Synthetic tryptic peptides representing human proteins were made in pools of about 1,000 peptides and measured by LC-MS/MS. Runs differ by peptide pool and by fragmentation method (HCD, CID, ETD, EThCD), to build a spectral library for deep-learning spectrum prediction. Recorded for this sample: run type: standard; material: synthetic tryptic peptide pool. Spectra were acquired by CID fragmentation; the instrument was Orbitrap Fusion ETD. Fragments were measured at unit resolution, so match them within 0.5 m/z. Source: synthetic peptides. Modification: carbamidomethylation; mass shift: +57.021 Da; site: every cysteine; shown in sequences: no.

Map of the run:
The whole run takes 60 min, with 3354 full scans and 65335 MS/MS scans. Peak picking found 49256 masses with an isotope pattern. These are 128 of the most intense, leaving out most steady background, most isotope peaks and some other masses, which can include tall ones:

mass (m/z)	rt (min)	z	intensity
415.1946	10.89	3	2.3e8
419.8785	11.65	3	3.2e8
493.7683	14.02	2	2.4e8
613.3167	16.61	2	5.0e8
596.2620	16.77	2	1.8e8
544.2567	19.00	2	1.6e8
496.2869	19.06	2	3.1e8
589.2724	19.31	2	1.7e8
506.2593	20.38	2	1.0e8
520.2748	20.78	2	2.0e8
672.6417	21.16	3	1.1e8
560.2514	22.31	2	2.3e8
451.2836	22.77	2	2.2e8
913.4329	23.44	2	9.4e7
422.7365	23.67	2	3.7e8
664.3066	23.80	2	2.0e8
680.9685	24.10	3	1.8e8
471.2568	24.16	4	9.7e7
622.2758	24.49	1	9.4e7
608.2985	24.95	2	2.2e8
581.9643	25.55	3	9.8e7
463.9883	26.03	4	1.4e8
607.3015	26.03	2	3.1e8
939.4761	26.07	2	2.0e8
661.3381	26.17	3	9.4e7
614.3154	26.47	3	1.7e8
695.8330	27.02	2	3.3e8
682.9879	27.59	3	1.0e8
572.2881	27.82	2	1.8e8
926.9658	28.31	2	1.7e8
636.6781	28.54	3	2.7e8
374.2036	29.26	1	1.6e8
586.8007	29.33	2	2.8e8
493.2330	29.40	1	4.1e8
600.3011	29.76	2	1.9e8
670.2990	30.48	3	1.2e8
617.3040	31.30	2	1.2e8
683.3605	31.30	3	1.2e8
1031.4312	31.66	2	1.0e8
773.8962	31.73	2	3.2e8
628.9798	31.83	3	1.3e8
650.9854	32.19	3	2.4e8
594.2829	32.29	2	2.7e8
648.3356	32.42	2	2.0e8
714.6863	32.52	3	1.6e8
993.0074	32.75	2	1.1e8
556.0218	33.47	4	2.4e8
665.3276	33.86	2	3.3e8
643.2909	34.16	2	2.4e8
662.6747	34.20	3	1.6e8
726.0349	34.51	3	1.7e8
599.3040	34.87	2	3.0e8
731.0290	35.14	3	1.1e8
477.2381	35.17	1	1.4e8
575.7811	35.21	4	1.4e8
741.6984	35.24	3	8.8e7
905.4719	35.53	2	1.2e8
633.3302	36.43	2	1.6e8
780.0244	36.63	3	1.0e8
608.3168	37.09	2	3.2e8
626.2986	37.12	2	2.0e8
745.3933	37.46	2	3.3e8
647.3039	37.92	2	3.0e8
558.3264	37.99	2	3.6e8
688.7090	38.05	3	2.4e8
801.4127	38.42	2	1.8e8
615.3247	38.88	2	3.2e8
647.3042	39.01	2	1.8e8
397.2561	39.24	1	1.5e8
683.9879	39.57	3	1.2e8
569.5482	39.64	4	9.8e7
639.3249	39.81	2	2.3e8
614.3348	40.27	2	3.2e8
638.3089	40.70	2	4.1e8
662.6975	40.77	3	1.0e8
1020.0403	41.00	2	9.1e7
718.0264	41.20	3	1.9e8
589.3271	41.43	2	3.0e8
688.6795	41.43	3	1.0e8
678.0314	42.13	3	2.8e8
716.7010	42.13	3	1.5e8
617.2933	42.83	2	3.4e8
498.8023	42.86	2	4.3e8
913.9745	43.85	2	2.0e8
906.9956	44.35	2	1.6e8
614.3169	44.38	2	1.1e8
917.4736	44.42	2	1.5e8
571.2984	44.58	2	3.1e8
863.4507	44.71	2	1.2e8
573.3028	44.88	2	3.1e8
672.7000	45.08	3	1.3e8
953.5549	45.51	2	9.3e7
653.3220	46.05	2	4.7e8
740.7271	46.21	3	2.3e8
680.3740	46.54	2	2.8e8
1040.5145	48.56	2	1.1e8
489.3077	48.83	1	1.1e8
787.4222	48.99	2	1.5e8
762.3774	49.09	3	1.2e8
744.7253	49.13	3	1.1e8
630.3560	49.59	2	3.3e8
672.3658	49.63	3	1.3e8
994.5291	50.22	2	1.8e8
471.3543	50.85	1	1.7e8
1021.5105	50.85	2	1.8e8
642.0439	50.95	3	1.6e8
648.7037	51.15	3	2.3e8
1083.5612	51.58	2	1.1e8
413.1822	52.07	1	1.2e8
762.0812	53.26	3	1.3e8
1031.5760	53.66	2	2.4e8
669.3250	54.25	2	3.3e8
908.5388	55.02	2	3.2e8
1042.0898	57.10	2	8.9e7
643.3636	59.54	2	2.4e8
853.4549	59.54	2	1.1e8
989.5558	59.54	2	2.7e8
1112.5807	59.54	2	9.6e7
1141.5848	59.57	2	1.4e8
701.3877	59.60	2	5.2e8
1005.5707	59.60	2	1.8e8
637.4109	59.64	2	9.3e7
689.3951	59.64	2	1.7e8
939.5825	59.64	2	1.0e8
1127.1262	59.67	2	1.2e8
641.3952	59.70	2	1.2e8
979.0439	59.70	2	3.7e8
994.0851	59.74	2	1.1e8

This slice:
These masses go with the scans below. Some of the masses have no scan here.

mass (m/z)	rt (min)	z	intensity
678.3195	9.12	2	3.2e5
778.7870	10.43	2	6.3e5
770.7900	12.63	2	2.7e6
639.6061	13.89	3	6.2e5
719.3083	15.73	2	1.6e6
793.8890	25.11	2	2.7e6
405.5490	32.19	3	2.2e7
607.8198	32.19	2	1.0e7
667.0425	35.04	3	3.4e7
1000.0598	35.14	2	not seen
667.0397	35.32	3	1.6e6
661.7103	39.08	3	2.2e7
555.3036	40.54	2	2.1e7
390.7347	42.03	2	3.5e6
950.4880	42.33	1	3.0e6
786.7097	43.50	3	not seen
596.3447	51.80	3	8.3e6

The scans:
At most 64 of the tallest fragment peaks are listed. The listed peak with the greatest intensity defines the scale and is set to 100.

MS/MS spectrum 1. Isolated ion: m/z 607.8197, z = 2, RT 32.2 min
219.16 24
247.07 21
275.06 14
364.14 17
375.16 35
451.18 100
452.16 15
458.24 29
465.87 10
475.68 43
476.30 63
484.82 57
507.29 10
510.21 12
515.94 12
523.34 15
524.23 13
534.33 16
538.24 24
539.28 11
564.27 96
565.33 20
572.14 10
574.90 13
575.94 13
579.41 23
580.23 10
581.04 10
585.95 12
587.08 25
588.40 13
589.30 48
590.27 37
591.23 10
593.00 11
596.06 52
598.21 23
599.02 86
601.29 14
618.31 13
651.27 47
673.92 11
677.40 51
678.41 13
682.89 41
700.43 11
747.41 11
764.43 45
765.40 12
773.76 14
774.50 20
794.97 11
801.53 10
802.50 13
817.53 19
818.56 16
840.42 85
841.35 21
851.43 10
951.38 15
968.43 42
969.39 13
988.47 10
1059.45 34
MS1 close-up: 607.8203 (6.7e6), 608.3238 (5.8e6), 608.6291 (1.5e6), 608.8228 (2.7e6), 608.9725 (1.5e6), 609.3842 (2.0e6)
Fragment annotation:
  364.14 y3
  451.18 y4
  564.27 y5
  677.40 y6
  840.42 y7
  968.43 y8
  484.82 y8^2
  534.33 y9^2
  247.07 b2
  375.16 b3
  538.24 b4
  651.27 b5
  764.43 b6
  851.43 b7
  1059.45 b9
  275.06 y2-H2O
  747.41 b6-NH3
  219.16 a2
  510.21 a4
  599.02 p-H2O^2
  452.16 y4 13C
  539.28 b4 13C
  565.33 y5 13C
  678.41 y6 13C
  765.40 b6 13C
  841.35 y7 13C
  969.39 y8 13C
Proposed peptide: FVQYLISAHH
Confidence in the match: 0.99

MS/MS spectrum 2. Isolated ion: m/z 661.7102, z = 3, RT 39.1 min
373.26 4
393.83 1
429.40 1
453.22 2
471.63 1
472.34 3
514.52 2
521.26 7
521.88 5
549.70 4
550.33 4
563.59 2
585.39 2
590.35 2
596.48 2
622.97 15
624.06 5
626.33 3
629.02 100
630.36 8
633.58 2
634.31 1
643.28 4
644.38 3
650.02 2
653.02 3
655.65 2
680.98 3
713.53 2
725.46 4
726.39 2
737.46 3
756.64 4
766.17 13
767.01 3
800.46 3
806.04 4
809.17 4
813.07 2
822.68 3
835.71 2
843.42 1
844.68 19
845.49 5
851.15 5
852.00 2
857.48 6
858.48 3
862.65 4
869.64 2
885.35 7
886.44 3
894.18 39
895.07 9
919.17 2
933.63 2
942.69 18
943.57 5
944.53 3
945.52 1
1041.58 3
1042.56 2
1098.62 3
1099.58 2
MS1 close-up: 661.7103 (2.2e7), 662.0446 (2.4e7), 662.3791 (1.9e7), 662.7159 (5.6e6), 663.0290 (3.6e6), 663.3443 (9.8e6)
Fragment annotation:
  373.26 y3
  472.34 y4
  800.46 y7
  857.48 y8
  1041.58 y10
  521.26 y10^2
  1098.62 y11
  809.17 y15^2
  844.68 y16^2
  894.18 y17^2
  942.69 y18^2
  629.02 y18^3
  626.33 b6
  725.46 b7
  806.04 b16^2
  862.65 b17^2
  919.17 b18^2
  622.97 y18-H2O^3 or y18-NH3^3
  726.39 b7 13C
  858.48 y8 13C
  1042.56 y10 13C
  1099.58 y11 13C
Proposed peptide: VPVAKMVCGPSGSQLVLLK
Confidence in the match: 0.99

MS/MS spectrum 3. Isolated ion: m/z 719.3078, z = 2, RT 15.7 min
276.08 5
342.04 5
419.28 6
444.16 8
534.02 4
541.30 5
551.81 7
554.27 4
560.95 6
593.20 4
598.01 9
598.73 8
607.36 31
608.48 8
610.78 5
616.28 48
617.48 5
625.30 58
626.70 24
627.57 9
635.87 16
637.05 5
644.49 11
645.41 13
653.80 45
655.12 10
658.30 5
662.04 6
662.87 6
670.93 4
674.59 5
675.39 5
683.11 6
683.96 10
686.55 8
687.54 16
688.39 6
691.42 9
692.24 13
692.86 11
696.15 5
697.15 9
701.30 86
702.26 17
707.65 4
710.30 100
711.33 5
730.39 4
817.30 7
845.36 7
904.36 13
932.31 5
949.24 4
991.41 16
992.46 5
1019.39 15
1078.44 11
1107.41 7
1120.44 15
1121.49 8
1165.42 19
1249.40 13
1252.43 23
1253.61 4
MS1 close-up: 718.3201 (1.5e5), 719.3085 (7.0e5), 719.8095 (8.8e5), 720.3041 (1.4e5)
Fragment annotation:
  593.20 y6
  730.39 y7
  904.36 y9
  991.41 y10
  1078.44 y11
  1165.42 y12
  1252.43 y13
  626.70 y13^2
  845.36 b9
  932.31 b10
  1019.39 b11
  1120.44 b12
  1249.40 b13
  625.30 b13^2
  653.80 b14^2
  342.04 b4-H2O
  616.28 b13-H2O^2
  710.30 p-H2O^2
  992.46 y10 13C
  1121.49 b12 13C
  1253.61 y13 13C
Proposed peptide: NASSSSSSHSSTEGL
Confidence in the match: 0.99

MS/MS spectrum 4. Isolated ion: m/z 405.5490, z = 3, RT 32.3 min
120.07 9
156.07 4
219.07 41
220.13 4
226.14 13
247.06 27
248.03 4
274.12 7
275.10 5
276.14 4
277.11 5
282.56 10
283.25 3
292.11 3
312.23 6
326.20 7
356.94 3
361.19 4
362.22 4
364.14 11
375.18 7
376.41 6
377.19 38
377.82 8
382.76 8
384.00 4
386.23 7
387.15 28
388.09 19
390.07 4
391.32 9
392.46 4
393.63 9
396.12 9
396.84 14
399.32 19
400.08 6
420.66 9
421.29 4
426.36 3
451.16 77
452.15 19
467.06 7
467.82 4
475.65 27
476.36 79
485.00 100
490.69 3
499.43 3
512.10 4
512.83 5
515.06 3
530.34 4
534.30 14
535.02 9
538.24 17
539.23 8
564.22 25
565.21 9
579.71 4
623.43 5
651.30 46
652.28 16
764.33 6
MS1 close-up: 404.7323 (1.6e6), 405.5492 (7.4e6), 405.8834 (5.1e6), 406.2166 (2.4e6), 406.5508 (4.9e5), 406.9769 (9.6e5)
The same neutral mass as scan 1, at another charge and at about the same time. Recurring here: scan 1's b4, b5, b6, y3, y4, y5, y8^2 and y9^2.
Fragment annotation:
  156.07 y1
  364.14 y3
  451.16 y4
  226.14 y4^2
  564.22 y5
  282.56 y5^2
  420.66 y7^2
  485.00 y8^2
  534.30 y9^2
  247.06 b2
  375.18 b3
  538.24 b4
  651.30 b5
  326.20 b5^2
  764.33 b6
  382.76 b6^2
  530.34 b9^2
  219.07 a2
  120.07 immonium F
  452.15 y4 13C
  539.23 b4 13C
  565.21 y5 13C
  652.28 b5 13C
Proposed peptide: FVQYLISAHH
Confidence in the match: 0.99

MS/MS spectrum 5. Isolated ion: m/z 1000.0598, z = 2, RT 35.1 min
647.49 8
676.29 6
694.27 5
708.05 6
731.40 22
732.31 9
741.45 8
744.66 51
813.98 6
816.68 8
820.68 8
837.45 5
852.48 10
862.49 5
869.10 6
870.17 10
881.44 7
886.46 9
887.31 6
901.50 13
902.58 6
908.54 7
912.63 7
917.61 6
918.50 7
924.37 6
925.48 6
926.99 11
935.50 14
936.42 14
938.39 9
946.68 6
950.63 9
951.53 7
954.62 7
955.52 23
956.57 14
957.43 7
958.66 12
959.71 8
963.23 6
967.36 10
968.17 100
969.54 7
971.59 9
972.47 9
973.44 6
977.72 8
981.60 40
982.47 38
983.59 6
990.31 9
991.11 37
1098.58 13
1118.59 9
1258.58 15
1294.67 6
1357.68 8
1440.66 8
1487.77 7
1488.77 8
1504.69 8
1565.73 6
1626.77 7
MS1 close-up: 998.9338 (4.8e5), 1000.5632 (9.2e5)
Against scan 2, the neutral mass is about 16.00 Da heavier. Recurring here: scan 2's y11. Moved by the same mass, divided by the ion's charge: scan 2's b7 to 741.45, b18^2 to 926.99, y16^2 to 852.48, y18^2 to 950.63.
Fragment annotation:
  1098.58 y11
  1258.58 y12
  1357.68 y13
  1504.69 y14
  852.48 y16^2
  950.63 y18^2
  741.45 b7
  901.50 b8
  958.66 b9
  1626.77 b16
  926.99 b18^2
  1487.77 y14-NH3
  991.11 p-H2O^2
  902.58 b8 13C
  959.71 b9 13C
  1488.77 y14-NH3 13C
Proposed peptide: VPVAKM(+15.99)VCGPSGSQLVLLK
Confidence in the match: 0.99

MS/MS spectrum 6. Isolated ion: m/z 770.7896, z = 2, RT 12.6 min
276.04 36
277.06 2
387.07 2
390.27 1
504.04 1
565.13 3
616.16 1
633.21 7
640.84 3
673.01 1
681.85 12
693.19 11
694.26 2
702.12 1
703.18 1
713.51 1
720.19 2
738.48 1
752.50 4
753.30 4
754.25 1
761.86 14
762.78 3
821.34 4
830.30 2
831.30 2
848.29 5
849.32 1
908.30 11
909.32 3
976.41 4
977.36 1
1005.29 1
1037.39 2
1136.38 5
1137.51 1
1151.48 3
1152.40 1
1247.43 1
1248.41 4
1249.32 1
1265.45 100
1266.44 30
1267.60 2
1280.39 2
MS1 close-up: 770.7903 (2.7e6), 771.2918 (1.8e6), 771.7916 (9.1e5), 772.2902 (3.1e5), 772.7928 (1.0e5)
Fragment annotation:
  276.04 y2
  565.13 y4
  693.19 y5
  821.34 y6
  908.30 y7
  1037.39 y8
  1151.48 y9
  640.84 y10^2
  633.21 b5
  720.19 b6
  848.29 b7
  976.41 b8
  1136.38 b9
  1265.45 b10
  681.85 b11^2
  616.16 b5-NH3
  830.30 b7-H2O
  831.30 b7-NH3
  1247.43 b10-H2O
  1248.41 b10-NH3
  761.86 p-H2O^2
  694.26 y5 13C
  849.32 b7 13C
  909.32 y7 13C
  977.36 b8 13C
  1137.51 b9 13C
  1152.40 y9 13C
  1249.32 b10-NH3 13C
  1266.44 b10 13C
Proposed peptide: MEENESQKCEPC
Confidence in the match: 0.99

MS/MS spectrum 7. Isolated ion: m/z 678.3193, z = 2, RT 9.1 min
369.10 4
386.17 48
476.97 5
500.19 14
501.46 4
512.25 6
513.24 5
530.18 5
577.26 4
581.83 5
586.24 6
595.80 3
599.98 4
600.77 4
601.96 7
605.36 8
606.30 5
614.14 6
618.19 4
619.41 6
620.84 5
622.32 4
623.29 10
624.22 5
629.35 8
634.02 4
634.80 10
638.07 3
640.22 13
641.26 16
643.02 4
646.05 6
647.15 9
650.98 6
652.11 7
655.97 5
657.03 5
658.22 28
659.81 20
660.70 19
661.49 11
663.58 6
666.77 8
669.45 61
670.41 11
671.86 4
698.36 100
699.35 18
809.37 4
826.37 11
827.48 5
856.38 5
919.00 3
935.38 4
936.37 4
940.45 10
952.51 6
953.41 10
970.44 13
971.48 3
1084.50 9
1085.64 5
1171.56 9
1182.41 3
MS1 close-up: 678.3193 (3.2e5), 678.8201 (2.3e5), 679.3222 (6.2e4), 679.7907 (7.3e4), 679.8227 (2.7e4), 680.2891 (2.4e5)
Fragment annotation:
  386.17 y3
  500.19 y4
  698.36 y6
  826.37 y7
  940.45 y8
  1084.50 y10
  1171.56 y11
  586.24 y11^2
  634.80 y12^2
  530.18 b6
  658.22 b7
  856.38 b9
  970.44 b10
  809.37 y7-NH3
  512.25 b6-H2O
  640.22 b7-H2O
  641.26 b7-NH3
  953.41 b10-NH3
  669.45 p-H2O^2
  699.35 y6 13C
  827.48 y7 13C
  971.48 b10 13C
  1085.64 y10 13C
Proposed peptide: SPSGSNQPTNPNR
Confidence in the match: 0.99

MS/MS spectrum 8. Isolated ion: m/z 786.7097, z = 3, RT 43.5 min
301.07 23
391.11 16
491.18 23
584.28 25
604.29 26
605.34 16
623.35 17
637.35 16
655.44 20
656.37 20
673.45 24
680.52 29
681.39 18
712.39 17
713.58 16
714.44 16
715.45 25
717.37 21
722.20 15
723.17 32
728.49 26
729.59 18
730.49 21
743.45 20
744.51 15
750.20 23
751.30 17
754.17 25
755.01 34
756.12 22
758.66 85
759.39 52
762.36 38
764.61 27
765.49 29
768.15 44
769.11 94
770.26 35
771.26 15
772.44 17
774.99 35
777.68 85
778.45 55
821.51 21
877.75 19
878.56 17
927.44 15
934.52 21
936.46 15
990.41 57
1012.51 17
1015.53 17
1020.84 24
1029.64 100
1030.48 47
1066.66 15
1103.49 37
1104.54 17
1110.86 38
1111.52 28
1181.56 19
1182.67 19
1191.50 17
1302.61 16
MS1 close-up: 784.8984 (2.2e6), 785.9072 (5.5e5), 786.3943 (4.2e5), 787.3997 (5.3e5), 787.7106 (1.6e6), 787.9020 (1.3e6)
Fragment annotation:
  491.18 y4
  604.29 y5
  717.37 y6
  1191.50 y10
  936.46 y16^2
  1029.64 y17^2
  1110.86 y18^2
  301.07 b2
  584.28 b9^2
  728.49 b12^2
  821.51 b13^2
  934.52 b15^2
  715.45 y12^2 or b5
  1012.51 b17^2 or b8-H2O
Proposed peptide: HYWEVDVTHSSNWILGVCR
Confidence in the match: 0.99

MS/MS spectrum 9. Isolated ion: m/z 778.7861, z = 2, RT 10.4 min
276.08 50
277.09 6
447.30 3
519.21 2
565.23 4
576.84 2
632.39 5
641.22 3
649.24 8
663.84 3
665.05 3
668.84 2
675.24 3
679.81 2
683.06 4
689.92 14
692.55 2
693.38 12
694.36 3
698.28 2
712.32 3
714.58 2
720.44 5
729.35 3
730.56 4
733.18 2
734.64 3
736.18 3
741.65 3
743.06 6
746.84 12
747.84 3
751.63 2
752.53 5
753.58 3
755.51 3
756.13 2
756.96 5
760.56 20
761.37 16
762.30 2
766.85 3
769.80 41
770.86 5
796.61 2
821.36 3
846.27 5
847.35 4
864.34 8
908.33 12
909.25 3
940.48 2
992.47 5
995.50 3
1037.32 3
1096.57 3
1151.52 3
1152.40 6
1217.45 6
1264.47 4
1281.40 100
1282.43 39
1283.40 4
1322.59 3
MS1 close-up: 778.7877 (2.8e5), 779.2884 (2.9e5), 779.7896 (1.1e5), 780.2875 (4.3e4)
Relative to scan 6, the neutral mass is about 15.99 Da heavier. Shared peaks include scan 6's y2, y4, y5, y6, y7, y8 and y9. Moved by the same mass: that scan's b5 to 649.24, b6 to 736.18, b7 to 864.34, b8 to 992.47, b9 to 1152.40.
Fragment annotation:
  276.08 y2
  565.23 y4
  693.38 y5
  821.36 y6
  908.33 y7
  1037.32 y8
  519.21 y8^2
  1151.52 y9
  277.09 b2
  649.24 b5
  736.18 b6
  864.34 b7
  992.47 b8
  1152.40 b9
  1281.40 b10
  689.92 b11^2
  675.24 y5-H2O
  846.27 b7-H2O
  1264.47 b10-NH3
  769.80 p-H2O^2
  694.36 y5 13C
  909.25 y7 13C
  1282.43 b10 13C
Proposed peptide: M(+15.99)EENESQKCEPC
Confidence in the match: 0.99

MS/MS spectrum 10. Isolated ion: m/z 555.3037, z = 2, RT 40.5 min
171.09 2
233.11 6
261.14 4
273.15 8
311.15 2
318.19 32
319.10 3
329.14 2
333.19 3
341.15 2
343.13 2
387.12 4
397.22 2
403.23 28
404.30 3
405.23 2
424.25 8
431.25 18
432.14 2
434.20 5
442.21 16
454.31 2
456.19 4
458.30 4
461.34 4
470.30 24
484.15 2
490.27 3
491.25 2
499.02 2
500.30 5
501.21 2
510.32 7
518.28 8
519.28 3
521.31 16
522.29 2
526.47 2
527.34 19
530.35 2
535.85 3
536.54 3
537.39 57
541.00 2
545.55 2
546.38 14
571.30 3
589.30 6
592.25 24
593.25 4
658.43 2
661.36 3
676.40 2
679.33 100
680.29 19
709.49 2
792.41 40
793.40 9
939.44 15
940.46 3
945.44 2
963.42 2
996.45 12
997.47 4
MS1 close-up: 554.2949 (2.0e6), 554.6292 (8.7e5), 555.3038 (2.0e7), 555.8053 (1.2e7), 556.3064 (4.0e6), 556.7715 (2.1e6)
Fragment annotation:
  333.19 y2
  434.20 y3
  521.31 y4
  592.25 y5
  679.33 y6
  792.41 y7
  939.44 y8
  470.30 y8^2
  996.45 y9
  171.09 b2
  318.19 b3
  431.25 b4
  518.28 b5
  589.30 b6
  676.40 b7
  963.42 b9
  661.36 y6-H2O
  500.30 b5-H2O
  571.30 b6-H2O
  945.44 b9-H2O
  403.23 a4
  546.38 p-H2O^2
  432.14 b4 13C
  519.28 b5 13C
  522.29 y4 13C
  593.25 y5 13C
  680.29 y6 13C
  793.40 y7 13C
  940.46 y8 13C
  997.47 y9 13C
Proposed peptide: LGFISASTWK
Confidence in the match: 0.99

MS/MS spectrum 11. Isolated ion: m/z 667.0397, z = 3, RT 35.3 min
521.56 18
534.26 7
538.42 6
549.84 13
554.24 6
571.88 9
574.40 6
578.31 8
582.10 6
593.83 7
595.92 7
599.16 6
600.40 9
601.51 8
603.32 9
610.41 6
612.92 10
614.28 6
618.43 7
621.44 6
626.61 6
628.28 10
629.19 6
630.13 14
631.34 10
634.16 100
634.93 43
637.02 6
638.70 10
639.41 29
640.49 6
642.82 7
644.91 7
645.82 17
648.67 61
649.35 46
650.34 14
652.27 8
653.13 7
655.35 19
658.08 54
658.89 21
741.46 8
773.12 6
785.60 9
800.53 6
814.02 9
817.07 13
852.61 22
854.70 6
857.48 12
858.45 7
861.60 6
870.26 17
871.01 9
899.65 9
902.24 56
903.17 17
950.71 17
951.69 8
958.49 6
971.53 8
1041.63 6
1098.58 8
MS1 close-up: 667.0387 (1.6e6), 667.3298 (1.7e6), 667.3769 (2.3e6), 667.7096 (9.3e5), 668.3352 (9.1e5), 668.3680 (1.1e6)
Same neutral mass as scan 5, at another charge and at about the same time. The peaks in common include that scan's b7, b9, y11, y16^2 and y18^2.
Fragment annotation:
  800.53 y7
  857.48 y8
  1041.63 y10
  521.56 y10^2
  1098.58 y11
  549.84 y11^2
  630.13 y12^2
  817.07 y15^2
  852.61 y16^2
  902.24 y17^2
  950.71 y18^2
  634.16 y18^3
  741.46 b7
  958.49 b9
  571.88 b11^2
  600.40 b12^2
  814.02 b16^2
  858.45 y8 13C
Proposed peptide: VPVAKM(+15.99)VCGPSGSQLVLLK
Confidence in the match: 0.99

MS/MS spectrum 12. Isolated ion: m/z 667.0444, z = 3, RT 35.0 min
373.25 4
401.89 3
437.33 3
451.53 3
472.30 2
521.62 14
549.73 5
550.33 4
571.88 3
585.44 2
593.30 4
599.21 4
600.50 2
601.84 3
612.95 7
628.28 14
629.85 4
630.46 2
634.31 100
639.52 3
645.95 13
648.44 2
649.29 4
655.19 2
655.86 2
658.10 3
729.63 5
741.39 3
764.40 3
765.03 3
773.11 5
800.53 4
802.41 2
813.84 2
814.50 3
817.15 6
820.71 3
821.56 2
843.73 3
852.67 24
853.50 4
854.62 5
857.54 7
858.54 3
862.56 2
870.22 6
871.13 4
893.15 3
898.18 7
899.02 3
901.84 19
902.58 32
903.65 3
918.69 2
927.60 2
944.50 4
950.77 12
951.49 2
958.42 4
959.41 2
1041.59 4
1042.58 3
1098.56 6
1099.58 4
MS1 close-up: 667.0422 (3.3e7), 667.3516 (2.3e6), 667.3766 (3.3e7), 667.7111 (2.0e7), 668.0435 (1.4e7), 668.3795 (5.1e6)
Same neutral mass as scan 5, in a different charge state and at about the same time. Shared peaks include scan 5's b7, b9, y11, y16^2 and y18^2.
Fragment annotation:
  373.25 y3
  472.30 y4
  585.44 y5
  800.53 y7
  857.54 y8
  944.50 y9
  1041.59 y10
  521.62 y10^2
  1098.56 y11
  629.85 y12^2
  852.67 y16^2
  901.84 y17^2
  950.77 y18^2
  634.31 y18^3
  741.39 b7
  958.42 b9
  764.40 b15^2
  628.28 y18-H2O^3 or y18-NH3^3
  858.54 y8 13C
  959.41 b9 13C
  1042.58 y10 13C
  1099.58 y11 13C
Proposed peptide: VPVAKM(+15.99)VCGPSGSQLVLLK
Confidence in the match: 0.99

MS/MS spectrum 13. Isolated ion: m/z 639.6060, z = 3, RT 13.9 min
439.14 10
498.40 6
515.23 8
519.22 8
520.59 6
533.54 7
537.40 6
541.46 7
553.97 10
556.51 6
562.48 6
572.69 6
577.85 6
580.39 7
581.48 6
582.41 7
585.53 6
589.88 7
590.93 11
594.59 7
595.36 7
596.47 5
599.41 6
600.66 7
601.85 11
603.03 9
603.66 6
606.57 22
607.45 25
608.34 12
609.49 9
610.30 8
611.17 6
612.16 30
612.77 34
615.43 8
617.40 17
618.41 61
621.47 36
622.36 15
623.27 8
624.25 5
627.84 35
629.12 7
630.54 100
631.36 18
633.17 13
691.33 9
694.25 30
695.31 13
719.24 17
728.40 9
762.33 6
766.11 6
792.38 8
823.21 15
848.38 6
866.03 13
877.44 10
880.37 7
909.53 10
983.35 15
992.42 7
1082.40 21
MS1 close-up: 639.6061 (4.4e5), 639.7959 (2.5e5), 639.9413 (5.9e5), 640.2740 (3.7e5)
Fragment annotation:
  607.45 y5
  694.25 y6
  823.21 y7
  880.37 y8
  728.40 y12^2
  792.38 y13^2
  866.03 y14^2
  909.53 y15^2
  599.41 b5
  762.33 b6
  877.44 b7
  439.14 b7^2
  519.22 b8^2
  612.16 b10^2
  608.34 y5 13C
  695.31 y6 13C
Proposed peptide: VSM(+15.99)KHYDCGESGNNFR
Confidence in the match: 0.99

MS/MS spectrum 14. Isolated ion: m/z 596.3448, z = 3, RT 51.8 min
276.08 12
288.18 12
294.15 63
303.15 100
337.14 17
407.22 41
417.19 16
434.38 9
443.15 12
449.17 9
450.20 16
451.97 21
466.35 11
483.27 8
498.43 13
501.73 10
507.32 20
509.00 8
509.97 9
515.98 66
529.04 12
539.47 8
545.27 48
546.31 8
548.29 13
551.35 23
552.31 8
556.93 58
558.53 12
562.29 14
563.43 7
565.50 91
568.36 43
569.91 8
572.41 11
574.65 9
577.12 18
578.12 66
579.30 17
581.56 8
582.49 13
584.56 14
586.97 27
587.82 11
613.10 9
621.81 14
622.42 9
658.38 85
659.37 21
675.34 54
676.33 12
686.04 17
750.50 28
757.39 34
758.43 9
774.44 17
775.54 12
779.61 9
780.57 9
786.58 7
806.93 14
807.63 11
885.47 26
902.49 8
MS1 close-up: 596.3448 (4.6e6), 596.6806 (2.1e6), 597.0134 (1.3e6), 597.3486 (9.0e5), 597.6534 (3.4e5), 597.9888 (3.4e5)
Fragment annotation:
  288.18 y2
  417.19 y3
  545.27 y4
  658.38 y5
  757.39 y6
  885.47 y7
  556.93 y9^2
  449.17 b4
  562.29 b5
  675.34 b6
  774.44 b7
  902.49 b8
  451.97 b8^2
  515.98 b9^2
  565.50 b10^2
  621.81 b11^2
  686.04 b12^2
  750.50 b13^2
  806.93 b14^2
  546.31 y4 13C
  659.37 y5 13C
  676.33 b6 13C
  758.43 y6 13C
Proposed peptide: PDHVLIVQQVLQELR
Confidence in the match: 0.99

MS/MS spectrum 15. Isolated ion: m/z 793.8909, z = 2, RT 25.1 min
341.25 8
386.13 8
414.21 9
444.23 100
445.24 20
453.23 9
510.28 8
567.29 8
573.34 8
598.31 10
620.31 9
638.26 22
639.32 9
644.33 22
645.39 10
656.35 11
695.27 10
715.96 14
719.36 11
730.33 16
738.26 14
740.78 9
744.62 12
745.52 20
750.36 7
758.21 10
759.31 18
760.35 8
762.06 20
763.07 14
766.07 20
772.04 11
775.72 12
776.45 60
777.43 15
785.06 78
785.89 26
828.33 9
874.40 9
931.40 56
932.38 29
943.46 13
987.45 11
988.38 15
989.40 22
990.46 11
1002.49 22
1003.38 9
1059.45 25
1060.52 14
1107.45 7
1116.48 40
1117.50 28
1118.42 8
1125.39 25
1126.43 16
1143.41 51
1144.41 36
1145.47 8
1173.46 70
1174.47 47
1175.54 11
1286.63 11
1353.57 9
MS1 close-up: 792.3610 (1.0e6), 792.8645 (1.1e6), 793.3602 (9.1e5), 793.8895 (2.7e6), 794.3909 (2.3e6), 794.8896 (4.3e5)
Fragment annotation:
  444.23 y4
  573.34 y5
  644.33 y6
  759.31 y7
  874.40 y8
  931.40 y9
  1002.49 y10
  1059.45 y11
  1116.48 y12
  1173.46 y13
  1286.63 y14
  715.96 y16^2
  414.21 b5
  656.35 b9
  828.33 b11
  943.46 b12
  1143.41 b14
  1353.57 b16
  453.23 b6-H2O
  510.28 b7-H2O
  567.29 b8-H2O
  638.26 b9-H2O
  695.27 b10-H2O
  1125.39 b14-H2O
  386.13 a5
  785.06 p-H2O^2
  445.24 y4 13C
  639.32 b9-H2O 13C
  645.39 y6 13C
  760.35 y7 13C
  932.38 y9 13C
  1003.38 y10 13C
  1060.52 y11 13C
  1117.50 y12 13C
  1126.43 b14-H2O 13C
  1144.41 b14 13C
  1174.47 y13 13C
Proposed peptide: VGGSLGGGAGDDAEPLSK
Confidence in the match: 0.99

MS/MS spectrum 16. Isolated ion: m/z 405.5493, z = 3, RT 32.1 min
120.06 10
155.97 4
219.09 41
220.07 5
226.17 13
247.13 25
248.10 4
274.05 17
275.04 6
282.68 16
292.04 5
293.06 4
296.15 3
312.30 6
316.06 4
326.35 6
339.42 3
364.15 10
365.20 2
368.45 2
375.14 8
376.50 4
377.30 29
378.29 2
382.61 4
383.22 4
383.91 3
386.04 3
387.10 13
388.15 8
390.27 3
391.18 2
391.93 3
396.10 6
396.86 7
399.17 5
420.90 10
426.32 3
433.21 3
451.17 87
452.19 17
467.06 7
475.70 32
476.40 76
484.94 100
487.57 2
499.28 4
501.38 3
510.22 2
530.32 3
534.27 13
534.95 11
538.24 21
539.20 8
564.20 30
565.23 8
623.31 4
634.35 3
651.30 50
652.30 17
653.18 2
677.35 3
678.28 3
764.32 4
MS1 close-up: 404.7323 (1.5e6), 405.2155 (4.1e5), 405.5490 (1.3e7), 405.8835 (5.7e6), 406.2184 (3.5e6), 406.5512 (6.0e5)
Same precursor as scan 4 and at about the same time. Shared peaks include scan 4's y3, y4, y4^2, y5, y5^2, y7^2, y8^2 and y9^2.
Fragment annotation:
  155.97 y1
  364.15 y3
  451.17 y4
  226.17 y4^2
  564.20 y5
  282.68 y5^2
  677.35 y6
  420.90 y7^2
  484.94 y8^2
  534.27 y9^2
  247.13 b2
  375.14 b3
  538.24 b4
  651.30 b5
  764.32 b6
  530.32 b9^2
  475.70 y8-H2O^2
  219.09 a2
  120.06 immonium F
  365.20 y3 13C
  452.19 y4 13C
  539.20 b4 13C
  565.23 y5 13C
  652.30 b5 13C
Proposed peptide: FVQYLISAHH
Confidence in the match: 0.99

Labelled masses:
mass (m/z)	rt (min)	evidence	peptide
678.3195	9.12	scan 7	SPSGSNQPTNPNR
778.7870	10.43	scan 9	M(+15.99)EENESQKCEPC
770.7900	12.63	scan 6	MEENESQKCEPC
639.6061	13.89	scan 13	VSM(+15.99)KHYDCGESGNNFR
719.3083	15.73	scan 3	NASSSSSSHSSTEGL
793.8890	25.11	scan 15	VGGSLGGGAGDDAEPLSK
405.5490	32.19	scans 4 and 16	FVQYLISAHH
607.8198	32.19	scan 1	FVQYLISAHH
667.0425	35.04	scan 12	VPVAKM(+15.99)VCGPSGSQLVLLK
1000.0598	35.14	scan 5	VPVAKM(+15.99)VCGPSGSQLVLLK
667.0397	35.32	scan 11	VPVAKM(+15.99)VCGPSGSQLVLLK
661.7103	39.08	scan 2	VPVAKMVCGPSGSQLVLLK
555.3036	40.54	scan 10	LGFISASTWK
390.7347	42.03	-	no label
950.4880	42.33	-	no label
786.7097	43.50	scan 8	HYWEVDVTHSSNWILGVCR
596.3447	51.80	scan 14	PDHVLIVQQVLQELR